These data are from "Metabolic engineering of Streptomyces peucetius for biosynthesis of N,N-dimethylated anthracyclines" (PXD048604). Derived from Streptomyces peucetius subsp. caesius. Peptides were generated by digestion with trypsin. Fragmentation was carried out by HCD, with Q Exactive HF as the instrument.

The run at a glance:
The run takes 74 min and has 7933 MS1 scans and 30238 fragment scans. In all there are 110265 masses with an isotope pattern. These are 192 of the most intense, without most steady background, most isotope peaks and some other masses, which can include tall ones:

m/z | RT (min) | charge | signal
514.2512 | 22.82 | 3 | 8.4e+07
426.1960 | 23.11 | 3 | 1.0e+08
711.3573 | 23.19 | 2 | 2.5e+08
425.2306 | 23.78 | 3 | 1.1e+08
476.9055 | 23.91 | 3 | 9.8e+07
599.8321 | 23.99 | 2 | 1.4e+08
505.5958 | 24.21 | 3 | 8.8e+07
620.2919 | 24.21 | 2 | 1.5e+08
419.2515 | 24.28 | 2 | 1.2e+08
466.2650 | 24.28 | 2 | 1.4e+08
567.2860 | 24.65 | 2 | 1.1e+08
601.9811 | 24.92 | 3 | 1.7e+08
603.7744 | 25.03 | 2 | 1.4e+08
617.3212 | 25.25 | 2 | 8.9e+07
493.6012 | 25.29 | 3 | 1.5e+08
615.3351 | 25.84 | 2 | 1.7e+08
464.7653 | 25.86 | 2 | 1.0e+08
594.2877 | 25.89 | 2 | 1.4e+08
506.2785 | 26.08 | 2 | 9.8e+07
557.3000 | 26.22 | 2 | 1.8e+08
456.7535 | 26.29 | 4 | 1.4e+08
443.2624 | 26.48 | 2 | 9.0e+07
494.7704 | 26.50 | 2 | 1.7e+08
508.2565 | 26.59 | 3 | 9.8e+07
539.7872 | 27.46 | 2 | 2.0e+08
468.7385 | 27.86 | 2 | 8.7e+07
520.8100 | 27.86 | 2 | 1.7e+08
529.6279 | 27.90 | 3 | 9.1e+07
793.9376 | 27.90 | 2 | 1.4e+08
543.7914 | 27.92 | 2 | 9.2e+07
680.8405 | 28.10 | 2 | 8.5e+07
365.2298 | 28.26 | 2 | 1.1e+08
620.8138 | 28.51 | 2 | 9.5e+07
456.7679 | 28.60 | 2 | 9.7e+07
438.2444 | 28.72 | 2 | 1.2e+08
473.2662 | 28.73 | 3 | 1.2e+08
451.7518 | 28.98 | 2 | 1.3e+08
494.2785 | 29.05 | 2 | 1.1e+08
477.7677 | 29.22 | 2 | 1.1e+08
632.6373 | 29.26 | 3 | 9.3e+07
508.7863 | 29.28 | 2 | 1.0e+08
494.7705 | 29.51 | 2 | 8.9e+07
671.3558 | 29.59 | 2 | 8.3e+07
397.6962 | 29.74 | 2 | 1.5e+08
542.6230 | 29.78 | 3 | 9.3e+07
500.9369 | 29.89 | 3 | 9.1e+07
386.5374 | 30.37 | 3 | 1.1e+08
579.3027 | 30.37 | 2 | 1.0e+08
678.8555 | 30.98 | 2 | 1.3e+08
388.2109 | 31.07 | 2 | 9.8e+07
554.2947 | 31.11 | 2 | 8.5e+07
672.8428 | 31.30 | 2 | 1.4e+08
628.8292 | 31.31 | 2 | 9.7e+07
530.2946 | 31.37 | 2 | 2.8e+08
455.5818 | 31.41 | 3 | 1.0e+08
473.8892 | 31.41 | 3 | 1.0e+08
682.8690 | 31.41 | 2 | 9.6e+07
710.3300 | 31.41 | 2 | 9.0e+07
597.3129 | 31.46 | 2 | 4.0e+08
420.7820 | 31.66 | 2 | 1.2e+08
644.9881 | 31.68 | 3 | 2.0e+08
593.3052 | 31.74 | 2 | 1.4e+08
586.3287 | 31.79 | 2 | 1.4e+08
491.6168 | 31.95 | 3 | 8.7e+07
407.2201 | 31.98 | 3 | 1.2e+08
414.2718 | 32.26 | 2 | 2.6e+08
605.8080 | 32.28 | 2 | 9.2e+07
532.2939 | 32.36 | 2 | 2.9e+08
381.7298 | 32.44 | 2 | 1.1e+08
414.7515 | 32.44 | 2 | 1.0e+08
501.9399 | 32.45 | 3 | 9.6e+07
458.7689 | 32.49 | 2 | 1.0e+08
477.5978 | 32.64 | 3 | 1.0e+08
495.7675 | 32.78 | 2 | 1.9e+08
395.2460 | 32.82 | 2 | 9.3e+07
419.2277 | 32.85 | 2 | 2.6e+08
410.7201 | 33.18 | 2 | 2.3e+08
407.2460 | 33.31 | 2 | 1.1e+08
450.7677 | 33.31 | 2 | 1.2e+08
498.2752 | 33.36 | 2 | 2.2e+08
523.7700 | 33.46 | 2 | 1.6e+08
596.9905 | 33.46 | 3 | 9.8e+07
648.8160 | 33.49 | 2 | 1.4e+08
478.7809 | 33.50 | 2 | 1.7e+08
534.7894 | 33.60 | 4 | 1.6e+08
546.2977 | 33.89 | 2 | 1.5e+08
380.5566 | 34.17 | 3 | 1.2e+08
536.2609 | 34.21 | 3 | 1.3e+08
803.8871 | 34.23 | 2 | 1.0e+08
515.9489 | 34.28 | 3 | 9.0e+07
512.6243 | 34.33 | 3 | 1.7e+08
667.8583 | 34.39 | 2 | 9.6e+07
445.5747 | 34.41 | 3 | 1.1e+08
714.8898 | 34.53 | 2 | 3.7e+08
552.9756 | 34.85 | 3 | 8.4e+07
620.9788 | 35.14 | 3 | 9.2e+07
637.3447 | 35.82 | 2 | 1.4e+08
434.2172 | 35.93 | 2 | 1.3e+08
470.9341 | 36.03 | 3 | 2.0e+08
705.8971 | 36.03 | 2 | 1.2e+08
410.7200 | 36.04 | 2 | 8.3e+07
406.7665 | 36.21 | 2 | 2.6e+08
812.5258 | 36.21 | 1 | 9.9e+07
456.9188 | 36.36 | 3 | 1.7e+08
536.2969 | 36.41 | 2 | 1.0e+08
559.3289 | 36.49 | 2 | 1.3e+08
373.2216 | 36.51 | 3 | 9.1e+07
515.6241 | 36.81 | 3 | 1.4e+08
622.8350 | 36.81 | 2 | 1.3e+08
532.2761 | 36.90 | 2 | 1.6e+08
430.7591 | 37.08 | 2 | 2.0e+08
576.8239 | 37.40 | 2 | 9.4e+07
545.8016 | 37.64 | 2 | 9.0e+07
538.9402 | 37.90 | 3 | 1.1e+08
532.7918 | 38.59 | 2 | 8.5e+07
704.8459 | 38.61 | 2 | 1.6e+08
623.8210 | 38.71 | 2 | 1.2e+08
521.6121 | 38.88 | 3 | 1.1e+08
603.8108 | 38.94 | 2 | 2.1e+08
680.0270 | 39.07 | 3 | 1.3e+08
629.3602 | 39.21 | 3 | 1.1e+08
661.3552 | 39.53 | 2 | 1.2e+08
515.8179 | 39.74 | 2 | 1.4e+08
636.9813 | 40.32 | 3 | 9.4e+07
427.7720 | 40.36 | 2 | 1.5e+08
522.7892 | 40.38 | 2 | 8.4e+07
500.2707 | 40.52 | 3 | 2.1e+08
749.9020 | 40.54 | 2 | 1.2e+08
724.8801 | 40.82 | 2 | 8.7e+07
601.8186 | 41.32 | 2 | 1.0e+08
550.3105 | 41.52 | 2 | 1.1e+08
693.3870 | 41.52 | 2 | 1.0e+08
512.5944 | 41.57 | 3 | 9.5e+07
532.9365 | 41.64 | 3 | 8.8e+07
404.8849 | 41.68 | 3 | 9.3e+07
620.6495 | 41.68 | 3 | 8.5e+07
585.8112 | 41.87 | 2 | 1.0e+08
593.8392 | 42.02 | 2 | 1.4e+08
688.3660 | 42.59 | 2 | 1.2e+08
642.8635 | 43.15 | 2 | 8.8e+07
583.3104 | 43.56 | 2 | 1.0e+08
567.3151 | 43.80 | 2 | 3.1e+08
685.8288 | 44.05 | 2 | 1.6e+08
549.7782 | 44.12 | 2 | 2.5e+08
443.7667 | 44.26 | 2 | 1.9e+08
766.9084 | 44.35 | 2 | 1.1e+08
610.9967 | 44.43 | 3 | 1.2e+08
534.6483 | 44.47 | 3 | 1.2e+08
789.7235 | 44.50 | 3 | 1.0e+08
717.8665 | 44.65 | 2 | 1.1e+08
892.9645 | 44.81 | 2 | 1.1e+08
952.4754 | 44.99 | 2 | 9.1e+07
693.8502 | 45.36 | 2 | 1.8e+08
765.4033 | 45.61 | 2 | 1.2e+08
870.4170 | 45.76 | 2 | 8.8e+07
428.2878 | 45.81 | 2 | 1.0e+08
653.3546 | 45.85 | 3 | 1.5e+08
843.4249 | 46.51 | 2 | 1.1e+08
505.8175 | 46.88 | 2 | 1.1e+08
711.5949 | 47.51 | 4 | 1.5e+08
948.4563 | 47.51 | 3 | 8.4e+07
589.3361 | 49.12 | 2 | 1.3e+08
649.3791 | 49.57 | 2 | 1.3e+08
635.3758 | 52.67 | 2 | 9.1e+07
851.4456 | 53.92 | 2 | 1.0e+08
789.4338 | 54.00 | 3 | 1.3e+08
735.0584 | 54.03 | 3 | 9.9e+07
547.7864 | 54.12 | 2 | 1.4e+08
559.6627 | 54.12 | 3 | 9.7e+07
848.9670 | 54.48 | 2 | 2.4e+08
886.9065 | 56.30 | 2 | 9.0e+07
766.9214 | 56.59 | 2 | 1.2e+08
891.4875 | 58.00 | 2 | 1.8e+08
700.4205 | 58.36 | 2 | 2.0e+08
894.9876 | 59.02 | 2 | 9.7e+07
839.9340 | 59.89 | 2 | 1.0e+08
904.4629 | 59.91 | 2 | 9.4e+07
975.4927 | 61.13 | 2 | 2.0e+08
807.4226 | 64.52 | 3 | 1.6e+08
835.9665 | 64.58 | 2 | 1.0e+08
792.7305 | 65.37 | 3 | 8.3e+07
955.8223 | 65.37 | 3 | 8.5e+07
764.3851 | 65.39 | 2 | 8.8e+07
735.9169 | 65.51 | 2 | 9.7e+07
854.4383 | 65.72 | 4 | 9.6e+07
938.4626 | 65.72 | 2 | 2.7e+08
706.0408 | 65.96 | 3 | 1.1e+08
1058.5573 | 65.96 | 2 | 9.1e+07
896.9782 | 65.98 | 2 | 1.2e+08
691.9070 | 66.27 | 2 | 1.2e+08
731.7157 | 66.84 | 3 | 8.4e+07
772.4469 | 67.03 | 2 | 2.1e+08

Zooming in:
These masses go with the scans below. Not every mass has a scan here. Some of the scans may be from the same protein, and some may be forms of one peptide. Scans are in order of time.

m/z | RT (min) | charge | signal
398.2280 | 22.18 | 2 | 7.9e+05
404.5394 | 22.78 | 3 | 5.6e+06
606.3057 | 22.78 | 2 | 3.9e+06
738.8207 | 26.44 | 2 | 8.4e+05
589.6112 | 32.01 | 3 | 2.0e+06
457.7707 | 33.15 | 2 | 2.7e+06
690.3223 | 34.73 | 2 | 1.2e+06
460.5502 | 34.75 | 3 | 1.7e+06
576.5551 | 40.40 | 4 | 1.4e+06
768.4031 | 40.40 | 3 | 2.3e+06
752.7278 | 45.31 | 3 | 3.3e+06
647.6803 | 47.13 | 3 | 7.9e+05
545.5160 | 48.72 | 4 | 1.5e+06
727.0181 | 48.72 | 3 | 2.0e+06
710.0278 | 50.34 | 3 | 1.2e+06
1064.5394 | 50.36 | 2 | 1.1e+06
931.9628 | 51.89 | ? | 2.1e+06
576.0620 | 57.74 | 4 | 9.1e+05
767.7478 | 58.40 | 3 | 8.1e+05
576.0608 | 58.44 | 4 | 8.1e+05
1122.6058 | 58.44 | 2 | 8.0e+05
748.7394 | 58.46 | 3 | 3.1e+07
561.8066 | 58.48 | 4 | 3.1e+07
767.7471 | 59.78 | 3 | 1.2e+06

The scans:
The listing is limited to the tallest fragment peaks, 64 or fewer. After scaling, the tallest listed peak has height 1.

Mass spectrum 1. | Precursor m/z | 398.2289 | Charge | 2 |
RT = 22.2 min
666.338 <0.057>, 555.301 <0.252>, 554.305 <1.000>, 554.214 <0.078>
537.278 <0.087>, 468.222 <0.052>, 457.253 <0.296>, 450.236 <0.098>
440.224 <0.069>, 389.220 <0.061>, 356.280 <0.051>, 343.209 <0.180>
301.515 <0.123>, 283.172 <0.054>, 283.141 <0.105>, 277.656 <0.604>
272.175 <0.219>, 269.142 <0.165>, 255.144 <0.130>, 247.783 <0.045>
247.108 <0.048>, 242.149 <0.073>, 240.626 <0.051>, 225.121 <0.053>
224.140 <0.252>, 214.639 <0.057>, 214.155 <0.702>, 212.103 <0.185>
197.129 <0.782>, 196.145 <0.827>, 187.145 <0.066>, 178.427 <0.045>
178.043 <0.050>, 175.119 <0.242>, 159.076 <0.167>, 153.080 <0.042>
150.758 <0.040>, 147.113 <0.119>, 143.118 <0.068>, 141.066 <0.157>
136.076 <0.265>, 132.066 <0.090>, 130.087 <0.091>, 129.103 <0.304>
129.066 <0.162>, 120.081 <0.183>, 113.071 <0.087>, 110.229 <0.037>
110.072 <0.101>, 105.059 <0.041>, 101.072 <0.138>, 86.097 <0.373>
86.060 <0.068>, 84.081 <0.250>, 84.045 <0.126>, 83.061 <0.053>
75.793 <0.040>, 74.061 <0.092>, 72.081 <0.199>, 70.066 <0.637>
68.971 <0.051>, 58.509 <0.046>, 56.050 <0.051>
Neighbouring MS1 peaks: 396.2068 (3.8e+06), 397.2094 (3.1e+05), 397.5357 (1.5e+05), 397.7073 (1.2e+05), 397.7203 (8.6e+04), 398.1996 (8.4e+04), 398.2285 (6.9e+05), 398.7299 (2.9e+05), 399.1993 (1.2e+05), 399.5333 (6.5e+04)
Interpretation: QLPNAPR, 0.99
Source protein: ABC transporter ATP-binding protein (OGH68_25160, A0ABY6IEV8)
Ions assigned: y1 at 175.119 | y2 at 272.175 | y3 at 343.209 | y4 at 457.253 | y5 at 554.305 | y5²⁺ at 277.656 | b2 at 242.149 | y2-NH3 at 255.144 | y4-NH3 at 440.224 | y5-NH3 at 537.278 | y5-NH3²⁺ at 269.142 | b2-H2O at 224.140 | b2-NH3 at 225.121 | a1 at 101.072 | a2 at 214.155 | parent-H2O²⁺ at 389.220 | int(PN) at 212.103 | int(PNA) at 283.141 | imm P at 70.066 | imm Q-NH3 at 84.045 | imm L/I at 86.097

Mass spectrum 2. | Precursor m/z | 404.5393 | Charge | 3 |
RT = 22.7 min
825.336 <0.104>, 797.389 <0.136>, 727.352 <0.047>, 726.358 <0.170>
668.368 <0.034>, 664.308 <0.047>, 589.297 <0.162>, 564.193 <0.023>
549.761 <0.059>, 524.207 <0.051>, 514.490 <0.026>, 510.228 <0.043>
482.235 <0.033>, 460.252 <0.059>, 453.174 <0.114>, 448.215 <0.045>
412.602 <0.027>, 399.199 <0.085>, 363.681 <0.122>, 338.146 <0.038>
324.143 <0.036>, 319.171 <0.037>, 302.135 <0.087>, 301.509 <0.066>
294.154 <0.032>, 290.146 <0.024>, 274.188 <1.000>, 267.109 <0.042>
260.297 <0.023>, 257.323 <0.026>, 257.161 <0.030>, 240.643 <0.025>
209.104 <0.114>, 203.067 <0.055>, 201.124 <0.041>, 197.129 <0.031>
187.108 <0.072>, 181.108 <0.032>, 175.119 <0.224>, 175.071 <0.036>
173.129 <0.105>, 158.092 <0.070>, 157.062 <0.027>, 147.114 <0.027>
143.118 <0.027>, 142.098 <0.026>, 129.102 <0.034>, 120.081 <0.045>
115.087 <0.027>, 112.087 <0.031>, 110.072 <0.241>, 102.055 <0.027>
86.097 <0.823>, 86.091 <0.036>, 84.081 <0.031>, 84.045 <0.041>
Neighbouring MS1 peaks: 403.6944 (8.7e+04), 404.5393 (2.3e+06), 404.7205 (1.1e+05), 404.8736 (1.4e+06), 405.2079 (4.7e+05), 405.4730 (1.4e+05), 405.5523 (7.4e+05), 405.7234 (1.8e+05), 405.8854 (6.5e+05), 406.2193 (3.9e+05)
Interpretation: ISDVAHEADVR, 0.99
Source protein: ABC transporter ATP-binding protein (OGH68_25160, A0ABY6IEV8)
Ions assigned: y1 at 175.119 | y2 at 274.188 | y4 at 460.252 | y5 at 589.297 | y6 at 726.358 | y6²⁺ at 363.681 | y7 at 797.389 | y7²⁺ at 399.199 | y10²⁺ at 549.761 | b2 at 201.124 | y1-NH3 at 158.092 | y2-NH3 at 257.161 | a2 at 173.129 | int(SD-CO) at 175.071 | int(AH-CO) at 181.108 | int(SD) at 203.067 | int(AH) at 209.104 | int(HE) at 267.109 | int(SDV) at 302.135 | int(AHE) at 338.146 | int(HEAD) at 453.174 | imm E-H2O at 84.045 | imm L/I at 86.097 | imm E at 102.055 | imm H at 110.072 | imm R-NH3 at 112.087

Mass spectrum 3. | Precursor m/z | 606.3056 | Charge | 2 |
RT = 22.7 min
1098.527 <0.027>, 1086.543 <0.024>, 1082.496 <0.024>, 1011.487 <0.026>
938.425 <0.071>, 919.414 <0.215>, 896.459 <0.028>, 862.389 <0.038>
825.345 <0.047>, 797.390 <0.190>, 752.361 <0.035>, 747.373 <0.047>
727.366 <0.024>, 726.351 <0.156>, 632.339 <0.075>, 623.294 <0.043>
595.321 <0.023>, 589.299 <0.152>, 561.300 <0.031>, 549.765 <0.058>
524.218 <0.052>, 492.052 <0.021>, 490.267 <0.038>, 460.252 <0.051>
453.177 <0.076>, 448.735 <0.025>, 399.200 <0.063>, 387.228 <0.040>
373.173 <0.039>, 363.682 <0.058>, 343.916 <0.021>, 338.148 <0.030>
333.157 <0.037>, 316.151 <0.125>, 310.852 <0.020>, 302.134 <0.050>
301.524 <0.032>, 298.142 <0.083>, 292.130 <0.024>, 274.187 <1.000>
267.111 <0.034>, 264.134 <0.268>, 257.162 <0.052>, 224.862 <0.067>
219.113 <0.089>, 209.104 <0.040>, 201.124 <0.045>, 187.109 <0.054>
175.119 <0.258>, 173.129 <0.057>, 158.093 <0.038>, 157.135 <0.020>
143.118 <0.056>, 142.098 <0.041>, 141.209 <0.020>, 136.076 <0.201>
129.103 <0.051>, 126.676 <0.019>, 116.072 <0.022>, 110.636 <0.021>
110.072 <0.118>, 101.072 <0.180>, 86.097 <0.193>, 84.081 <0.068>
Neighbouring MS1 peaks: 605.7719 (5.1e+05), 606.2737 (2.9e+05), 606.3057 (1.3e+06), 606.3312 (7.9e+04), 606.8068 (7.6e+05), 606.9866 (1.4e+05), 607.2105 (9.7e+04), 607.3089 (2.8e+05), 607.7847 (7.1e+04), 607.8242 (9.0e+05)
The same neutral mass as scan 2, in a different charge state and at about the same time. Shared peaks include scan 2's y2, y4, y5, y6, y6²⁺, y7, y7²⁺ and y10²⁺.
Interpretation: ISDVAHEADVR, 0.99
Source protein: ABC transporter ATP-binding protein (OGH68_25160, A0ABY6IEV8)
Ions assigned: y1 at 175.119 | y2 at 274.187 | y4 at 460.252 | y5 at 589.299 | y6 at 726.351 | y6²⁺ at 363.682 | y7 at 797.390 | y7²⁺ at 399.200 | y8 at 896.459 | y8²⁺ at 448.735 | y9 at 1011.487 | y10 at 1098.527 | y10²⁺ at 549.765 | b2 at 201.124 | b3 at 316.151 | b7 at 752.361 | b9 at 938.425 | y1-NH3 at 158.093 | y2-NH3 at 257.162 | b3-H2O at 298.142 | a2 at 173.129 | int(AH) at 209.104 | int(HE) at 267.111 | int(SDV) at 302.134 | int(AHE) at 338.148 | int(SDVA) at 373.173 | int(HEAD) at 453.177 | imm L/I at 86.097 | imm H at 110.072

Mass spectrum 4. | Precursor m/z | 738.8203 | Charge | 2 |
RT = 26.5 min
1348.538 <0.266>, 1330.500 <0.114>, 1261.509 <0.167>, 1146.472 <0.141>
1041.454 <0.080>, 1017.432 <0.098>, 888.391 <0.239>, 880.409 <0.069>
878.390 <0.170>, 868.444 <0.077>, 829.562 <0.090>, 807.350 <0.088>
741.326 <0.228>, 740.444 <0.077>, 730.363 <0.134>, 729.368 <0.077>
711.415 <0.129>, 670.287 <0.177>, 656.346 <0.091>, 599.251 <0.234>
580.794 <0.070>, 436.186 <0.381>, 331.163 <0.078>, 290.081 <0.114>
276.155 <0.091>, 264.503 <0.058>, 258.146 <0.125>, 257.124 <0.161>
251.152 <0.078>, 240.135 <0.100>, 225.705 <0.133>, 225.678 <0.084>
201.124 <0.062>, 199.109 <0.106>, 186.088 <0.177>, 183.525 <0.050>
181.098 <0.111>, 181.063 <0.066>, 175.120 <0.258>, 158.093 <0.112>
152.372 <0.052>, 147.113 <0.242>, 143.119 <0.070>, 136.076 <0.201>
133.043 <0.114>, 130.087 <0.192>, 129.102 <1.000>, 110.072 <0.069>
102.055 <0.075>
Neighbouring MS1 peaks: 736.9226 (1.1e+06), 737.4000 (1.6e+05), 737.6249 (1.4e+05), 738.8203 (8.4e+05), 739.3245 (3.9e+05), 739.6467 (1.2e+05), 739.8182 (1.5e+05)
Interpretation: KSDEEFAAYC(+57.02)EK, 0.99
Ions assigned: y1 at 147.113 | y2 at 276.155 | y3 at 436.186 | y4 at 599.251 | y5 at 670.287 | y6 at 741.326 | y7 at 888.391 | y8 at 1017.432 | y9 at 1146.472 | y10 at 1261.509 | y11 at 1348.538 | b3 at 331.163 | b7 at 807.350 | b8 at 878.390 | b9 at 1041.454 | y1-H2O at 129.102 | y1-NH3 at 130.087 | y2-H2O at 258.146 | b2-NH3 at 199.109 | int(C(+57.02)E) at 290.081 | imm E at 102.055 | imm C(cam) at 133.043 | imm Y at 136.076

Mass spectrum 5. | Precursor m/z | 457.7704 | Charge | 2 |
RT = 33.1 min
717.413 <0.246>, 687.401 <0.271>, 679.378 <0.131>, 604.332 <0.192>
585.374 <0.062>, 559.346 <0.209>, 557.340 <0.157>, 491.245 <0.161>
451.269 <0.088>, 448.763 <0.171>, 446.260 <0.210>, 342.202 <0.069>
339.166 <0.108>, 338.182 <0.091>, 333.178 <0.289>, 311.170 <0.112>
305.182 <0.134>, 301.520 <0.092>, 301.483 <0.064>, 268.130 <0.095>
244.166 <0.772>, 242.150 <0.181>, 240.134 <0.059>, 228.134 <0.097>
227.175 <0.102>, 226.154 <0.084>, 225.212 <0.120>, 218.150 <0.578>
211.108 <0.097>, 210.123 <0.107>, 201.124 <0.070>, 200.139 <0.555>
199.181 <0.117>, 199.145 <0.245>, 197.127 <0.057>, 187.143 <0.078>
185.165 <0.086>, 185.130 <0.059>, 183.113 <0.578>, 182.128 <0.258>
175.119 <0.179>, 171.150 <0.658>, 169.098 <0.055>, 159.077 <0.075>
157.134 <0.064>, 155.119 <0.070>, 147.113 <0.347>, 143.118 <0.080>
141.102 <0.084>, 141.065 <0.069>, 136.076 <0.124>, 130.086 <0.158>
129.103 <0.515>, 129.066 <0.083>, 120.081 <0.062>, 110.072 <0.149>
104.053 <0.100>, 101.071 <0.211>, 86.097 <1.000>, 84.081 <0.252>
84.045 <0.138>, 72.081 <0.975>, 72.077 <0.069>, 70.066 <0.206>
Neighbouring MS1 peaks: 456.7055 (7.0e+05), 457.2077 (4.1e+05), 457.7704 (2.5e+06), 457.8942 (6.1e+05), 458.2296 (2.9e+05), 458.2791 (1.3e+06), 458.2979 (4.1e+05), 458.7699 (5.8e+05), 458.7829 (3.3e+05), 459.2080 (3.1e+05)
Interpretation: QVGALLDAK, 0.99
Source protein: ABC transporter ATP-binding protein (OGH68_25160, A0ABY6IEV8)
Ions assigned: y1 at 147.113 | y2 at 218.150 | y3 at 333.178 | y4 at 446.260 | y5 at 559.346 | y7 at 687.401 | b2 at 228.134 | y1-H2O at 129.103 | y1-NH3 at 130.086 | y2-NH3 at 201.124 | b2-H2O at 210.123 | b2-NH3 at 211.108 | b3-NH3 at 268.130 | b4-H2O at 338.182 | b4-NH3 at 339.166 | b5-H2O at 451.269 | b7-H2O at 679.378 | a1 at 101.071 | a2 at 200.139 | parent-H2O²⁺ at 448.763 | int(GA) at 129.066 | int(AL-CO) at 157.134 | int(AL) at 185.130 | int(LL-CO) at 199.181 | int(LL) at 227.175 | int(GAL) at 242.150 | int(LLD) at 342.202 | imm V at 72.081 | imm Q-NH3 at 84.045 | imm K-NH3 at 84.081 | imm L/I at 86.097

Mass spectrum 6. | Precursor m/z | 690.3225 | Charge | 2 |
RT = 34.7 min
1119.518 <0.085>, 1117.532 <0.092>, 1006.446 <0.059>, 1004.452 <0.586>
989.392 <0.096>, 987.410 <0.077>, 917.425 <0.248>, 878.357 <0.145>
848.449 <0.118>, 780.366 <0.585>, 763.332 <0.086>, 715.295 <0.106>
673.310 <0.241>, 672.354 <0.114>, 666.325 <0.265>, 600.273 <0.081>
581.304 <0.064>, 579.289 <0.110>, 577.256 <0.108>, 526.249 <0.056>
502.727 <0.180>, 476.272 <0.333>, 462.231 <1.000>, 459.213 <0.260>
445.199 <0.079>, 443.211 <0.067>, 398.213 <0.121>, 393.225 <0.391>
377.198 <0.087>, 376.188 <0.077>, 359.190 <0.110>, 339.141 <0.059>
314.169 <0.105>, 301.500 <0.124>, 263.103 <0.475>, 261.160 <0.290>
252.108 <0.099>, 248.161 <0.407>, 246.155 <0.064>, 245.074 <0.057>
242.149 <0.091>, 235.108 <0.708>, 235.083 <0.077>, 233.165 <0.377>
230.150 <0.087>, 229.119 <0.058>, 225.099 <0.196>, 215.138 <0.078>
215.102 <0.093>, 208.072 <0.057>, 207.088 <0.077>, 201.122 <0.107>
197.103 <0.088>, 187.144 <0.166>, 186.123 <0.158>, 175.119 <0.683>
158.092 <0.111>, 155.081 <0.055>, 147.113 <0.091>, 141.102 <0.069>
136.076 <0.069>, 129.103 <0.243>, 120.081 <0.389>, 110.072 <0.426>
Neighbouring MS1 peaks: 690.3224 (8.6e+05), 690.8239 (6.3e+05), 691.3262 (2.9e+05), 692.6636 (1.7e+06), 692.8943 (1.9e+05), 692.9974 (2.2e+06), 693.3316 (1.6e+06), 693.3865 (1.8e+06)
Interpretation: DFISHNSADFAR, 0.99
Source protein: ABC transporter ATP-binding protein (OGH68_25160, A0ABY6IEV8)
Ions assigned: y1 at 175.119 | y2 at 246.155 | y3 at 393.225 | y5 at 579.289 | y6 at 666.325 | y7 at 780.366 | y8 at 917.425 | y8²⁺ at 459.213 | y9 at 1004.452 | y9²⁺ at 502.727 | y10 at 1117.532 | b2 at 263.103 | b3 at 376.188 | b5 at 600.273 | b9 at 987.410 | y1-NH3 at 158.092 | y7-NH3 at 763.332 | a2 at 235.108 | int(SH-CO) at 197.103 | int(IS) at 201.122 | int(SH-H2O) at 207.088 | int(SH) at 225.099 | int(FI-CO) at 233.165 | int(HN) at 252.108 | int(FI) at 261.160 | int(SHN) at 339.141 | imm H at 110.072 | imm F at 120.081

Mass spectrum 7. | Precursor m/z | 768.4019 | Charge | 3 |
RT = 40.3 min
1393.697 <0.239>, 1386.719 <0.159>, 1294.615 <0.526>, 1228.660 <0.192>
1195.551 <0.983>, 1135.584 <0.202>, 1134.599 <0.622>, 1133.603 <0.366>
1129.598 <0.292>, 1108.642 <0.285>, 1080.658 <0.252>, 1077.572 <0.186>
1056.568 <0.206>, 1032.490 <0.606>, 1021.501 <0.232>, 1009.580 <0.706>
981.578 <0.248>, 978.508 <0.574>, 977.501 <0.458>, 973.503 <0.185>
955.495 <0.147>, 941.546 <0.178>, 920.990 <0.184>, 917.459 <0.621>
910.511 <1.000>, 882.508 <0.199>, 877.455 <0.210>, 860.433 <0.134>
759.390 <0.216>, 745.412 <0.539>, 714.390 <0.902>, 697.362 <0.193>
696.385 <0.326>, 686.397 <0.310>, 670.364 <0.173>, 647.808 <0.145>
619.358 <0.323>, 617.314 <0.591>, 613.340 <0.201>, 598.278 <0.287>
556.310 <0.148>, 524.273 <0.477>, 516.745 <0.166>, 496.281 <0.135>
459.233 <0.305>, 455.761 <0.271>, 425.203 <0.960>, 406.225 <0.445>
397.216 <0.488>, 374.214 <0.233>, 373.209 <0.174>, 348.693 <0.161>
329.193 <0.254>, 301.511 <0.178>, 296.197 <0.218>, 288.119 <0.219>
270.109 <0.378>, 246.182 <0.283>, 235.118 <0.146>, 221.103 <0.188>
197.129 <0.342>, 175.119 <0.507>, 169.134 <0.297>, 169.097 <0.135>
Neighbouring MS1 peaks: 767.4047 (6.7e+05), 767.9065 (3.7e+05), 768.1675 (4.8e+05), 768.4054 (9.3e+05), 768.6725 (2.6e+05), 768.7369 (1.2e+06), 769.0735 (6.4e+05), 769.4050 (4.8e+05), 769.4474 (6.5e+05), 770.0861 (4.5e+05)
Interpretation: RAGISAGTPVVVYDGDKGWGAAR, 0.99
Ions assigned: y1 at 175.119 | y4 at 374.214 | y6 at 617.314 | y7 at 745.412 | y7²⁺ at 373.209 | y8 at 860.433 | y9 at 917.459 | y9²⁺ at 459.233 | y10 at 1032.490 | y10²⁺ at 516.745 | y11 at 1195.551 | y11²⁺ at 598.278 | y12 at 1294.615 | y12²⁺ at 647.808 | y13 at 1393.697 | b7 at 613.340 | b8 at 714.390 | b9²⁺ at 406.225 | b10 at 910.511 | b10²⁺ at 455.761 | b11 at 1009.580 | b12 at 1108.642 | b14 at 1386.719 | b8-H2O at 696.385 | b8-NH3 at 697.362 | b8-H2O²⁺ at 348.693 | b9-H2O²⁺ at 397.216 | b11-H2O²⁺ at 496.281 | a8 at 686.397 | a11 at 981.578 | a12 at 1080.658 | int(PV-CO) at 169.134 | int(PV) at 197.129 | int(PVV) at 296.197

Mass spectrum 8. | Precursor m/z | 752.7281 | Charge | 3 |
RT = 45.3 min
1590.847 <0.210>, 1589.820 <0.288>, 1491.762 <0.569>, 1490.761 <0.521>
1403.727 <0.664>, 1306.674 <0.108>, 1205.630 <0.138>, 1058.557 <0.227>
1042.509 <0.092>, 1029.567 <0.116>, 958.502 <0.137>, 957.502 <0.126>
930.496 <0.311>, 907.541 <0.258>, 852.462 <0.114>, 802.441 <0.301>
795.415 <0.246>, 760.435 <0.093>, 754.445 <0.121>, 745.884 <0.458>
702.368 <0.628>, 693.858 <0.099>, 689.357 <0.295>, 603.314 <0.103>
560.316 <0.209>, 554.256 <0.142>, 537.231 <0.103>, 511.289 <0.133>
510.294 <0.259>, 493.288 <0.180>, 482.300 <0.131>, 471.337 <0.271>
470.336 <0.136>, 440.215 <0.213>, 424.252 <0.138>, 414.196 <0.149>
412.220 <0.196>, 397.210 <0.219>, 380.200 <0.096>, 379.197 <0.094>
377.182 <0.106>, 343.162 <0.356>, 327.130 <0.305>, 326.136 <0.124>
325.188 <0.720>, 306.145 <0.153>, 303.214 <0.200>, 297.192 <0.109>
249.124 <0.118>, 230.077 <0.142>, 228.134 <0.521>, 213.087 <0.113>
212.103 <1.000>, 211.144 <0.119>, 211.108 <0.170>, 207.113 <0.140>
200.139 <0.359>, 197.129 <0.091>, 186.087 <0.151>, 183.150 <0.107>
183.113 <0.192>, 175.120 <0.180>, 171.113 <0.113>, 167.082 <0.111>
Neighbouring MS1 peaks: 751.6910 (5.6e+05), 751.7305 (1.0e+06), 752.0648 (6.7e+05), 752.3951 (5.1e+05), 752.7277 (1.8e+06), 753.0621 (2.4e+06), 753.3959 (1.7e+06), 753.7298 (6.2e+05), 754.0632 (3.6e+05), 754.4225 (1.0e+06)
Interpretation: INDPNIVSPTFQQLEQERK, 0.99
Source protein: UPF0182 protein OGH68_24340 (OGH68_24340, A0ABY6II32)
Ions assigned: y2 at 303.214 | y4 at 560.316 | y5 at 689.357 | y6 at 802.441 | y7 at 930.496 | y8 at 1058.557 | y9 at 1205.630 | y9²⁺ at 603.314 | y10 at 1306.674 | y11 at 1403.727 | y11²⁺ at 702.368 | y12 at 1490.761 | y12²⁺ at 745.884 | y13 at 1589.820 | y13²⁺ at 795.415 | y16²⁺ at 957.502 | b2 at 228.134 | b3 at 343.162 | b4 at 440.215 | b5 at 554.256 | y11-NH3²⁺ at 693.858 | b2-NH3 at 211.108 | b3-NH3 at 326.136 | b5-NH3 at 537.231 | a2 at 200.139 | a4 at 412.220 | int(PN) at 212.103 | int(DP) at 213.087 | int(ND) at 230.077 | int(TF) at 249.124 | int(PNI) at 325.188 | int(NDP) at 327.130 | int(TFQ) at 377.182 | int(PNIV) at 424.252 | int(PNIVS) at 511.289 | y12 13C at 1491.762

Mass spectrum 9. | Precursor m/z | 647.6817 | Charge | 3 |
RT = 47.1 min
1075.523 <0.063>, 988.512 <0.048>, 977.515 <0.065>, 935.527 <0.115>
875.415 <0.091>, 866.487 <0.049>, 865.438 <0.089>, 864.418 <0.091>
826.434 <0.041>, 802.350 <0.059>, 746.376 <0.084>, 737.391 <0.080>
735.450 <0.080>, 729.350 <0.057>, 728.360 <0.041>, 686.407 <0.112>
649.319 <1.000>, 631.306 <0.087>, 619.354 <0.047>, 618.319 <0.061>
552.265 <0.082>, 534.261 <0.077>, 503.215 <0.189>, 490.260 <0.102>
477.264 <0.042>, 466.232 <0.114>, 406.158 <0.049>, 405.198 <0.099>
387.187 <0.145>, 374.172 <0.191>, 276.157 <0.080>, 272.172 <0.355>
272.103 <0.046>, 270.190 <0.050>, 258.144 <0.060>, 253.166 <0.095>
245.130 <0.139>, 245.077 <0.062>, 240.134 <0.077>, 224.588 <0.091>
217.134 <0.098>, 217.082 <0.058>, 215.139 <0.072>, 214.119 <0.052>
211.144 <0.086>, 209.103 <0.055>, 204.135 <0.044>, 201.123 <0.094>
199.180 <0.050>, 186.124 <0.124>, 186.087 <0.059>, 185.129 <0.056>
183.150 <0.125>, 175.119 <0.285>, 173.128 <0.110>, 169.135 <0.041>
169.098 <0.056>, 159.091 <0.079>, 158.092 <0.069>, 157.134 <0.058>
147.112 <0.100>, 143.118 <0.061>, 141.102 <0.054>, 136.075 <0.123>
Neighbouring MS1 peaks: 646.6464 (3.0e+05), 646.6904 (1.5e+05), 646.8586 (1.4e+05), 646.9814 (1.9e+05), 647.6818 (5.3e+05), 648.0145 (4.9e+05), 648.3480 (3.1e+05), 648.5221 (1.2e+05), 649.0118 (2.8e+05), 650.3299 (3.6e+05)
Interpretation: LRPPLSAMSLEQQSLDR, 0.99
Source protein: UPF0182 protein OGH68_24340 (OGH68_24340, A0ABY6II32)
Ions assigned: y1 at 175.119 | y4 at 490.260 | y5 at 618.319 | y6 at 746.376 | y7 at 875.415 | y8 at 988.512 | y9 at 1075.523 | b2 at 270.190 | b7 at 735.450 | b8 at 866.487 | b9²⁺ at 477.264 | b15²⁺ at 826.434 | y1-NH3 at 158.092 | y6-H2O at 728.360 | y6-NH3 at 729.350 | b2-NH3 at 253.166

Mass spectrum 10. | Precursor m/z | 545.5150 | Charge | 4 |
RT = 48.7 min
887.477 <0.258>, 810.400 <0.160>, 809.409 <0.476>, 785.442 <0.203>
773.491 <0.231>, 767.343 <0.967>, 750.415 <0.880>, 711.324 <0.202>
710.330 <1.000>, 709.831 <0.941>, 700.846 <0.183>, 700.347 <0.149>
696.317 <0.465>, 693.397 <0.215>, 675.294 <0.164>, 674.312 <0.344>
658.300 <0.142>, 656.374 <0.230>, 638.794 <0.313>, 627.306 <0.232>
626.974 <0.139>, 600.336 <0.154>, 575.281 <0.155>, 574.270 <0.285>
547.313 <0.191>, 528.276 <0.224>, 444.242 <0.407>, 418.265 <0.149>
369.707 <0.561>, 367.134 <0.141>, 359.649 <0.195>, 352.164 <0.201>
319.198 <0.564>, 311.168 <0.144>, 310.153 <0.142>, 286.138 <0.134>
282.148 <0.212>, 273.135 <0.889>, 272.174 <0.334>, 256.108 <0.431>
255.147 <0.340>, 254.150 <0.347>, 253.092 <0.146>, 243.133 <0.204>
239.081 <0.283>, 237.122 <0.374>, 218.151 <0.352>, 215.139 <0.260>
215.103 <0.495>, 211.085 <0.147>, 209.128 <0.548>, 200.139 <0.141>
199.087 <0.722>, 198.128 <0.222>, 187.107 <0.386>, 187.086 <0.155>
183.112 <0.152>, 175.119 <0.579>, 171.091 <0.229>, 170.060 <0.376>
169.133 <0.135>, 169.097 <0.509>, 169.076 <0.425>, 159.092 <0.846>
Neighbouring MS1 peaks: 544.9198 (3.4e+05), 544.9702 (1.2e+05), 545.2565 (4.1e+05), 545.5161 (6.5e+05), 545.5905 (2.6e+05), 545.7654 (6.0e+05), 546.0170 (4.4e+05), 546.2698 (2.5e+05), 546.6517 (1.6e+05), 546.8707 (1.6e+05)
Interpretation: NWINDHFTYTHGFGAVTAK, 0.90
Source protein: UPF0182 protein OGH68_24340 (OGH68_24340, A0ABY6II32)
Ions assigned: y2 at 218.151 | y3 at 319.198 | y4 at 418.265 | y7 at 693.397 | y8 at 750.415 | y9 at 887.477 | y9²⁺ at 444.242 | y13²⁺ at 700.347 | y17³⁺ at 626.974 | y2-H2O at 200.139 | a2 at 273.135 | int(NDH) at 367.134 | imm W at 159.092 | y17³⁺ 13C at 627.306 | y13²⁺ 13C at 700.846

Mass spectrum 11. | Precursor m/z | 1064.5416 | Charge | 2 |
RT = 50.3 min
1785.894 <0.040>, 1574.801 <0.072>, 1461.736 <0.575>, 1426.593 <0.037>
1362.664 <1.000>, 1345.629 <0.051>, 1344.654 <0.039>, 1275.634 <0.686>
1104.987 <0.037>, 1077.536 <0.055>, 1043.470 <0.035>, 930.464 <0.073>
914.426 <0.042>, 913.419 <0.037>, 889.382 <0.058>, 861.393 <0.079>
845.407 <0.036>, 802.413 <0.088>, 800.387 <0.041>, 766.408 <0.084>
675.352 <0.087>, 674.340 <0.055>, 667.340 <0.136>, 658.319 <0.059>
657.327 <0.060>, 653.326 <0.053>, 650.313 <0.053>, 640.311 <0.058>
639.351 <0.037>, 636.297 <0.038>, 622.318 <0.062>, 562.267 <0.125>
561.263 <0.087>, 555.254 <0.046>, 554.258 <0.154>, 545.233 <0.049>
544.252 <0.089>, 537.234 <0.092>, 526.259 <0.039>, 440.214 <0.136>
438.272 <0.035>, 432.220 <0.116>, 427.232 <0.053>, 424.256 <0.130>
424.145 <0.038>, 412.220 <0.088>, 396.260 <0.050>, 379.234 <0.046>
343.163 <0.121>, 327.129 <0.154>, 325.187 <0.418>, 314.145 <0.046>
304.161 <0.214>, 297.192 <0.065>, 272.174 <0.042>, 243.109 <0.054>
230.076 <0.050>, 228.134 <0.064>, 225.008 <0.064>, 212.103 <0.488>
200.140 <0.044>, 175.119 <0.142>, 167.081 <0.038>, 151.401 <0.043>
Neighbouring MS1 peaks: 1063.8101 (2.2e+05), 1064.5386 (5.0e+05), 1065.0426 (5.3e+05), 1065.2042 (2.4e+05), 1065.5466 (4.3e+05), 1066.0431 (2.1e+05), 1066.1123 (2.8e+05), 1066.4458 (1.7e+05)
Against scan 8, this peptide measures about 128.09 Da lighter. Recurring here: scan 8's b2, b3, b4 and b5. Moved by the same mass: scan 8's y2 to 175.119 (y1 here), y4 to 432.220 (y3 here), y5 to 561.263 (y4 here), y6 to 674.340 (y5 here), y7 to 802.413 (y6 here).
Interpretation: INDPNIVSPTFQQLEQER, 0.99
Source protein: UPF0182 protein OGH68_24340 (OGH68_24340, A0ABY6II32)
Ions assigned: y1 at 175.119 | y2 at 304.161 | y3 at 432.220 | y4 at 561.263 | y5 at 674.340 | y6 at 802.413 | y7 at 930.464 | y8 at 1077.536 | y10 at 1275.634 | y11 at 1362.664 | y12 at 1461.736 | b2 at 228.134 | b3 at 343.163 | b4 at 440.214 | b5 at 554.258 | b6 at 667.340 | b7 at 766.408 | y5-NH3 at 657.327 | y11-H2O at 1344.654 | y11-NH3 at 1345.629 | b5-NH3 at 537.234 | b6-NH3 at 650.313 | a2 at 200.140 | a4 at 412.220 | a5 at 526.259 | int(PN) at 212.103 | int(ND) at 230.076 | int(PNI) at 325.187 | int(NDP) at 327.129 | int(PNIV) at 424.256

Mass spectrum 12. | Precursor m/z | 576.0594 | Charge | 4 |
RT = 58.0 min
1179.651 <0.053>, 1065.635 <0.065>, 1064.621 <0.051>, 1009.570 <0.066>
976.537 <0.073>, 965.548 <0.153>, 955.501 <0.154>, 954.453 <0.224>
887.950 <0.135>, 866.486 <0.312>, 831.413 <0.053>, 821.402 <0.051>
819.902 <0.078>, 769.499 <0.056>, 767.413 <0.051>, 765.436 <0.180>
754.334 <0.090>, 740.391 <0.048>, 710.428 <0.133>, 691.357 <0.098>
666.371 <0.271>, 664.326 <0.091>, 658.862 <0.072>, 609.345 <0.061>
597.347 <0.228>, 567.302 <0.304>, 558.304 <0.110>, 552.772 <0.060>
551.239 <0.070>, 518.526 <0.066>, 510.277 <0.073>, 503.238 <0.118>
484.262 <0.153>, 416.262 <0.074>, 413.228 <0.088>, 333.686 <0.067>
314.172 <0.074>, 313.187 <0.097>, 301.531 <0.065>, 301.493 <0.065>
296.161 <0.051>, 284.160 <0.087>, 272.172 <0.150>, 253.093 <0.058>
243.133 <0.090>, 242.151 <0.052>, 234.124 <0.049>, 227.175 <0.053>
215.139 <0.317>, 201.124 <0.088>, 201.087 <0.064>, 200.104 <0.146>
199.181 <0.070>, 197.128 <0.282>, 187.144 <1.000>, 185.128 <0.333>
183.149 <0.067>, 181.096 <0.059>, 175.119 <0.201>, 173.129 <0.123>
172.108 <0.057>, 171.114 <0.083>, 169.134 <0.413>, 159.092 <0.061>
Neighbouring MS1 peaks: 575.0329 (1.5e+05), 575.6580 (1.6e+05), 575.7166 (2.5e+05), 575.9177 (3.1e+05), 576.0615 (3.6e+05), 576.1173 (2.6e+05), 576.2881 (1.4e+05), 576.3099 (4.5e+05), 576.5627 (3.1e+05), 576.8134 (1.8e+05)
Interpretation: TLQALLESEHDVVTVVTH(+57.02)PR, 0.70 / something unlisted, 0.30
Ions assigned: y1 at 175.119 | y2 at 272.172 | y4 at 567.302 | y5 at 666.371 | y5²⁺ at 333.686 | y6 at 765.436 | y7 at 866.486 | y8 at 965.548 | y9 at 1064.621 | y10 at 1179.651 | y11²⁺ at 658.862 | y14²⁺ at 831.413 | y15²⁺ at 887.950 | b2 at 215.139 | b2-H2O at 197.128 | a2 at 187.144 | int(QA-CO) at 172.108 | int(VT-CO) at 173.129 | int(AL) at 185.128 | int(LL-CO) at 199.181 | int(QA) at 200.104 | int(VT) at 201.124 | int(LL) at 227.175 | int(LQ) at 242.151 | int(LE) at 243.133 | int(HD) at 253.093 | int(LQA) at 313.187 | int(DVV) at 314.172

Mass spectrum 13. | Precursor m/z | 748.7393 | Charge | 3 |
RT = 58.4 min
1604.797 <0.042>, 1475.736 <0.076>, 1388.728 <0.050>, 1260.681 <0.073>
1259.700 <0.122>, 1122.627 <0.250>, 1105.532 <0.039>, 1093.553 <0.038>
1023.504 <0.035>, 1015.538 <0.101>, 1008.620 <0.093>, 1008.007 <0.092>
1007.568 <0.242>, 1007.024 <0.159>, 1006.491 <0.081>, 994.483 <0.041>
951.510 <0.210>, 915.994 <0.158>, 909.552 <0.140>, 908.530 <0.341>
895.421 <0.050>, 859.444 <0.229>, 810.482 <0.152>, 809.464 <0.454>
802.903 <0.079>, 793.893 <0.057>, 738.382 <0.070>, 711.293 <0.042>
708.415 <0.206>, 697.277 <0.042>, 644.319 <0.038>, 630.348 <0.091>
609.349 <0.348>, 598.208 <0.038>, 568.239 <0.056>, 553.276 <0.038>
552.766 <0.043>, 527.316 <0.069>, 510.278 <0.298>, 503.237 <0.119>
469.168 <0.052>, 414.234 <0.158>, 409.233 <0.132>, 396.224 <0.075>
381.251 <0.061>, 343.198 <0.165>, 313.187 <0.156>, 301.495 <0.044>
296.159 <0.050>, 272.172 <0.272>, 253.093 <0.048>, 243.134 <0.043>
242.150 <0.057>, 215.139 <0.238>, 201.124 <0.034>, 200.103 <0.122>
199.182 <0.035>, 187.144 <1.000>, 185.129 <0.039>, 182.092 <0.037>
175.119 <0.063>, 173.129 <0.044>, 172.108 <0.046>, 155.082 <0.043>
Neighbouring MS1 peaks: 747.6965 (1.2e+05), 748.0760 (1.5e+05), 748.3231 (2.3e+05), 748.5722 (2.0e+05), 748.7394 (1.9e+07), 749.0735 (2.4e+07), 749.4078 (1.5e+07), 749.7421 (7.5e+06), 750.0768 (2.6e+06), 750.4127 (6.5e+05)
Interpretation: TLQALLESEHDVVTVVTHPR, 0.99
Ions assigned: y1 at 175.119 | y2 at 272.172 | y3 at 409.233 | y4 at 510.278 | y5 at 609.349 | y6 at 708.415 | y7 at 809.464 | y8 at 908.530 | y10 at 1122.627 | y11 at 1259.700 | y11²⁺ at 630.348 | y12 at 1388.728 | y13²⁺ at 738.382 | y14 at 1604.797 | y14²⁺ at 802.903 | y15²⁺ at 859.444 | y16²⁺ at 915.994 | y17²⁺ at 951.510 | y18²⁺ at 1015.538 | b2 at 215.139 | b3 at 343.198 | b4 at 414.234 | b5 at 527.316 | y14-H2O²⁺ at 793.893 | y18-NH3²⁺ at 1007.024 | b4-H2O at 396.224 | b10-NH3²⁺ at 553.276 | a2 at 187.144 | int(QA-CO) at 172.108 | int(VT-CO) at 173.129 | int(AL) at 185.129 | int(QA) at 200.103 | int(VT) at 201.124 | int(LQ) at 242.150 | int(LE) at 243.134 | int(HD) at 253.093 | int(LQA) at 313.187 | int(SEHD) at 469.168

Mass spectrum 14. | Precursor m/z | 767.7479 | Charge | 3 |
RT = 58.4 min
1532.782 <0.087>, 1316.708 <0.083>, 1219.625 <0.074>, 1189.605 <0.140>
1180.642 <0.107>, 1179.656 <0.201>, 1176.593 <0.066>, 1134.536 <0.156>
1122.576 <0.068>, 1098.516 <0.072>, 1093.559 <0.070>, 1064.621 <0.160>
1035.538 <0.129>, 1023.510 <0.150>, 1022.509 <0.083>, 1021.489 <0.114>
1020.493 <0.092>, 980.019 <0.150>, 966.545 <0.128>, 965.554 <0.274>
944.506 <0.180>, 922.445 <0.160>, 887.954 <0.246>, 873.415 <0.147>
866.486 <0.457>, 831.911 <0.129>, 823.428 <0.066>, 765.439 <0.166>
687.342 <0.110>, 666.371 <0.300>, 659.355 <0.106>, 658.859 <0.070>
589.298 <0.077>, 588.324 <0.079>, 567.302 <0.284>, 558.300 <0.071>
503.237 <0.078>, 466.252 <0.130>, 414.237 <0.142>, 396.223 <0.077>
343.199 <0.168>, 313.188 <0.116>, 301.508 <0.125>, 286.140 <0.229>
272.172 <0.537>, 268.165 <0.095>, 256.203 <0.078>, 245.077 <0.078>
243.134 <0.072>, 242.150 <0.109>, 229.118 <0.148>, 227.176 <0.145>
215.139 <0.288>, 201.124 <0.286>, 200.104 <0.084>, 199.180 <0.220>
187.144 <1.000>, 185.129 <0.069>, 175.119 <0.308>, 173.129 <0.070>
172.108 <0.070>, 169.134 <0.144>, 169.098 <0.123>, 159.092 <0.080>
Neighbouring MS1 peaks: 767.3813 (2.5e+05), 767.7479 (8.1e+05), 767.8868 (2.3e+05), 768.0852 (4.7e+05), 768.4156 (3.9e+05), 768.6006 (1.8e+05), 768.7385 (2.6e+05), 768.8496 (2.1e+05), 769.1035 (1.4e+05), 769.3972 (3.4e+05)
Compared with scan 13, the neutral mass is about 57.03 Da heavier. The peaks in common include scan 13's b2, b3, b4, y1 and y2. Moved by the same mass: that scan's y3 to 466.252, y4 to 567.302, y5 to 666.371, y6 to 765.439, y7 to 866.486.
Interpretation: TLQALLESEHDVVTVVTH(+57.02)PR, 0.90
Ions assigned: y1 at 175.119 | y2 at 272.172 | y3 at 466.252 | y4 at 567.302 | y5 at 666.371 | y6 at 765.439 | y7 at 866.486 | y8 at 965.554 | y9 at 1064.621 | y10 at 1179.656 | y11 at 1316.708 | y11²⁺ at 658.859 | y13 at 1532.782 | y15²⁺ at 887.954 | y16²⁺ at 944.506 | y17²⁺ at 980.019 | b2 at 215.139 | b3 at 343.199 | b4 at 414.237 | b10 at 1122.576 | y18-NH3²⁺ at 1035.538 | b4-H2O at 396.223 | a2 at 187.144 | int(QA-CO) at 172.108 | int(VT-CO) at 173.129 | int(AL) at 185.129 | int(LL-CO) at 199.180 | int(QA) at 200.104 | int(VT) at 201.124 | int(LL) at 227.176 | int(LQ) at 242.150 | int(LE) at 243.134 | int(LQA) at 313.188

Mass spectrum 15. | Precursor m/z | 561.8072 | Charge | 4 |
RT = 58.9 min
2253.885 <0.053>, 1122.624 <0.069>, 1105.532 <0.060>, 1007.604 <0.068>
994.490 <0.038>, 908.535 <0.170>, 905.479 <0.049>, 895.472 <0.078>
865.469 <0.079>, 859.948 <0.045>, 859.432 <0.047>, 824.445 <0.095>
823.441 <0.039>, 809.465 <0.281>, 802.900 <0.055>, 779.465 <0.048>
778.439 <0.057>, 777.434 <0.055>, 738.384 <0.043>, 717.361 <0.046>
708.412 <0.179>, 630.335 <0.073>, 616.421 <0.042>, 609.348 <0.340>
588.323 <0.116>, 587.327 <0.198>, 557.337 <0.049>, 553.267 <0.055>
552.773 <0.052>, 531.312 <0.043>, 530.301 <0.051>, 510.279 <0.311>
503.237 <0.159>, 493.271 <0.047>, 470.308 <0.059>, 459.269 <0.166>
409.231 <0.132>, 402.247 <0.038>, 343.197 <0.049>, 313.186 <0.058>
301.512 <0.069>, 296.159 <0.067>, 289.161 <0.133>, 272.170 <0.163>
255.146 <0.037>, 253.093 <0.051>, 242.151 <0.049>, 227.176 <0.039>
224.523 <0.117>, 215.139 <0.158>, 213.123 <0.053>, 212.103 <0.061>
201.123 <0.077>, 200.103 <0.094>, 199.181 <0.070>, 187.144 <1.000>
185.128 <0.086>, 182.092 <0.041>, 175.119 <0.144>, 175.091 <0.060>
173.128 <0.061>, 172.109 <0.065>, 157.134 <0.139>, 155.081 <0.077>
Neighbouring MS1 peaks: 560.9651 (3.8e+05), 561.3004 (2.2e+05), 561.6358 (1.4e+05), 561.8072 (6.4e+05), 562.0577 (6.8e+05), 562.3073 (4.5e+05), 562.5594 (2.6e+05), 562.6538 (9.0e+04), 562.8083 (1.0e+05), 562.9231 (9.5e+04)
Same neutral mass as scan 13, in a different charge state and at about the same time. The peaks in common include that scan's y6, y7, y8, y10, y11²⁺, y13²⁺, y14²⁺ and y15²⁺.
Interpretation: TLQALLESEHDVVTVVTHPR, 0.99
Ions assigned: y1 at 175.119 | y2 at 272.170 | y3 at 409.231 | y4 at 510.279 | y5 at 609.348 | y6 at 708.412 | y7 at 809.465 | y8 at 908.535 | y9 at 1007.604 | y10 at 1122.624 | y11²⁺ at 630.335 | y13²⁺ at 738.384 | y14²⁺ at 802.900 | y15²⁺ at 859.432 | b2 at 215.139 | b3 at 343.197 | y2-NH3 at 255.146 | b10-NH3 at 1105.532 | a2 at 187.144 | int(AL-CO) at 157.134 | int(QA-CO) at 172.109 | int(VT-CO) at 173.128 | int(AL) at 185.128 | int(LL-CO) at 199.181 | int(QA) at 200.103 | int(VT) at 201.123 | int(LL) at 227.176 | int(LQ) at 242.151 | int(HD) at 253.093 | int(LQA) at 313.186

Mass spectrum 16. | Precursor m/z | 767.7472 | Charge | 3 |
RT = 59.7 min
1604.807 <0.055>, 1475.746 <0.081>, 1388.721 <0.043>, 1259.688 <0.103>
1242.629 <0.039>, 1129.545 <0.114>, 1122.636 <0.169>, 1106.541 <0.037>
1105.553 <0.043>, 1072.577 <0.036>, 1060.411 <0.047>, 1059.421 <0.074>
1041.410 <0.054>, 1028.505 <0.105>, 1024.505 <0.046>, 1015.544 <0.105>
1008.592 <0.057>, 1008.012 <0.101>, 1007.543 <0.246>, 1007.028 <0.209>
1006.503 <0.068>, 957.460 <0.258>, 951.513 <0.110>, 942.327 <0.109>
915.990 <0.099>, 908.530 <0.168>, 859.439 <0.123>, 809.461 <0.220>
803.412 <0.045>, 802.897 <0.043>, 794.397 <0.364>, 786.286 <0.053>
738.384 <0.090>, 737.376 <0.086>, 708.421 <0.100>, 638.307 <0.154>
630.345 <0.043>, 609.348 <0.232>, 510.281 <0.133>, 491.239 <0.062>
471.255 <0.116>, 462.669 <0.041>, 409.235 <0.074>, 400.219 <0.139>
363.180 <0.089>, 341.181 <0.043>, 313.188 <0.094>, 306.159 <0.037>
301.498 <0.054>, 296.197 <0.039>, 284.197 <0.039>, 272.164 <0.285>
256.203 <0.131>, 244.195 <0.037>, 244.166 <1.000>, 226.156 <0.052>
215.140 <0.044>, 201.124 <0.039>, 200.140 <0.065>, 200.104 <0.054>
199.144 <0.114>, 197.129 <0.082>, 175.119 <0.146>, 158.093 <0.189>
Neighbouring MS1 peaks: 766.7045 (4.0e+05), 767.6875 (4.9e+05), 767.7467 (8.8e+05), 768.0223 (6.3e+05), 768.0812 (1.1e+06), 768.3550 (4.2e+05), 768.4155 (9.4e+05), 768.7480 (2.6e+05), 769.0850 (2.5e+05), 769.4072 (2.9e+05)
Interpretation: (+57.02)-TLQALLESEHDVVTVVTHPR, 0.50 / something unlisted, 0.50
Ions assigned: y1 at 175.119 | y3 at 409.235 | y4 at 510.281 | y5 at 609.348 | y6 at 708.421 | y7 at 809.461 | y8 at 908.530 | y10 at 1122.636 | y11 at 1259.688 | y11²⁺ at 630.345 | y12 at 1388.721 | y13 at 1475.746 | y13²⁺ at 738.384 | y14 at 1604.807 | y14²⁺ at 802.897 | y15²⁺ at 859.439 | y16²⁺ at 915.990 | y17²⁺ at 951.513 | b2 at 272.164 | b3 at 400.219 | b4 at 471.255 | b18²⁺ at 1015.544 | y1-NH3 at 158.093 | y14-NH3²⁺ at 794.397 | b18-NH3²⁺ at 1007.028 | a2 at 244.166 | int(VV) at 199.144 | int(QA) at 200.104 | int(VT) at 201.124 | int(LQA) at 313.188

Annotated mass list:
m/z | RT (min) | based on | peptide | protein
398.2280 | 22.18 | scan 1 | QLPNAPR | ABC transporter ATP-binding protein (A0ABY6IEV8)
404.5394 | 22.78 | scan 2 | ISDVAHEADVR | ABC transporter ATP-binding protein (A0ABY6IEV8)
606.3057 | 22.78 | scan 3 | ISDVAHEADVR | ABC transporter ATP-binding protein (A0ABY6IEV8)
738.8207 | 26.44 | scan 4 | KSDEEFAAYC(+57.02)EK | -
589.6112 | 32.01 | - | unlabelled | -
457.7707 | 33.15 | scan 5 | QVGALLDAK | ABC transporter ATP-binding protein (A0ABY6IEV8)
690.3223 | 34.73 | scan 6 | DFISHNSADFAR | ABC transporter ATP-binding protein (A0ABY6IEV8)
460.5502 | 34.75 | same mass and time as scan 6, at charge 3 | DFISHNSADFAR | ABC transporter ATP-binding protein (A0ABY6IEV8)
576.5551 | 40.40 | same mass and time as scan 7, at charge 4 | RAGISAGTPVVVYDGDKGWGAAR | -
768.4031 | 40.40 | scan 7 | RAGISAGTPVVVYDGDKGWGAAR | -
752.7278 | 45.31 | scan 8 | INDPNIVSPTFQQLEQERK | UPF0182 protein OGH68_24340 (A0ABY6II32)
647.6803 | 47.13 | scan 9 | LRPPLSAMSLEQQSLDR | UPF0182 protein OGH68_24340 (A0ABY6II32)
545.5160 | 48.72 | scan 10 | NWINDHFTYTHGFGAVTAK | UPF0182 protein OGH68_24340 (A0ABY6II32)
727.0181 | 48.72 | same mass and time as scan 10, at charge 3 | NWINDHFTYTHGFGAVTAK | UPF0182 protein OGH68_24340 (A0ABY6II32)
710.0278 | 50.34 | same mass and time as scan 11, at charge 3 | INDPNIVSPTFQQLEQER | UPF0182 protein OGH68_24340 (A0ABY6II32)
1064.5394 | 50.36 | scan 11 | INDPNIVSPTFQQLEQER | UPF0182 protein OGH68_24340 (A0ABY6II32)
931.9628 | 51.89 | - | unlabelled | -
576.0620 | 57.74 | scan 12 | TLQALLESEHDVVTVVTH(+57.02)PR (uncertain) | -
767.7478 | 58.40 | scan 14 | TLQALLESEHDVVTVVTH(+57.02)PR | -
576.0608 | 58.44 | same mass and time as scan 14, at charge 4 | TLQALLESEHDVVTVVTH(+57.02)PR | -
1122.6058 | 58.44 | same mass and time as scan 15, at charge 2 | TLQALLESEHDVVTVVTHPR | -
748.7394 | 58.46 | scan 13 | TLQALLESEHDVVTVVTHPR | -
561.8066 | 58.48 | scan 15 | TLQALLESEHDVVTVVTHPR | -
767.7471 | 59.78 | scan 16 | (+57.02)-TLQALLESEHDVVTVVTHPR (only a guess) | -

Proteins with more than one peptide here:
- Scans 1, 2, 3, 5 and 6: 4 peptides of ABC transporter ATP-binding protein (OGH68_25160, A0ABY6IEV8). These scans cover residues 67-82, 213-224 and 267-277 of its 378 residues.
- Scans 8, 9, 10 and 11: 4 peptides of UPF0182 protein OGH68_24340 (OGH68_24340, A0ABY6II32). These scans cover residues 93-109, 379-397 and 431-449 of its 988 residues.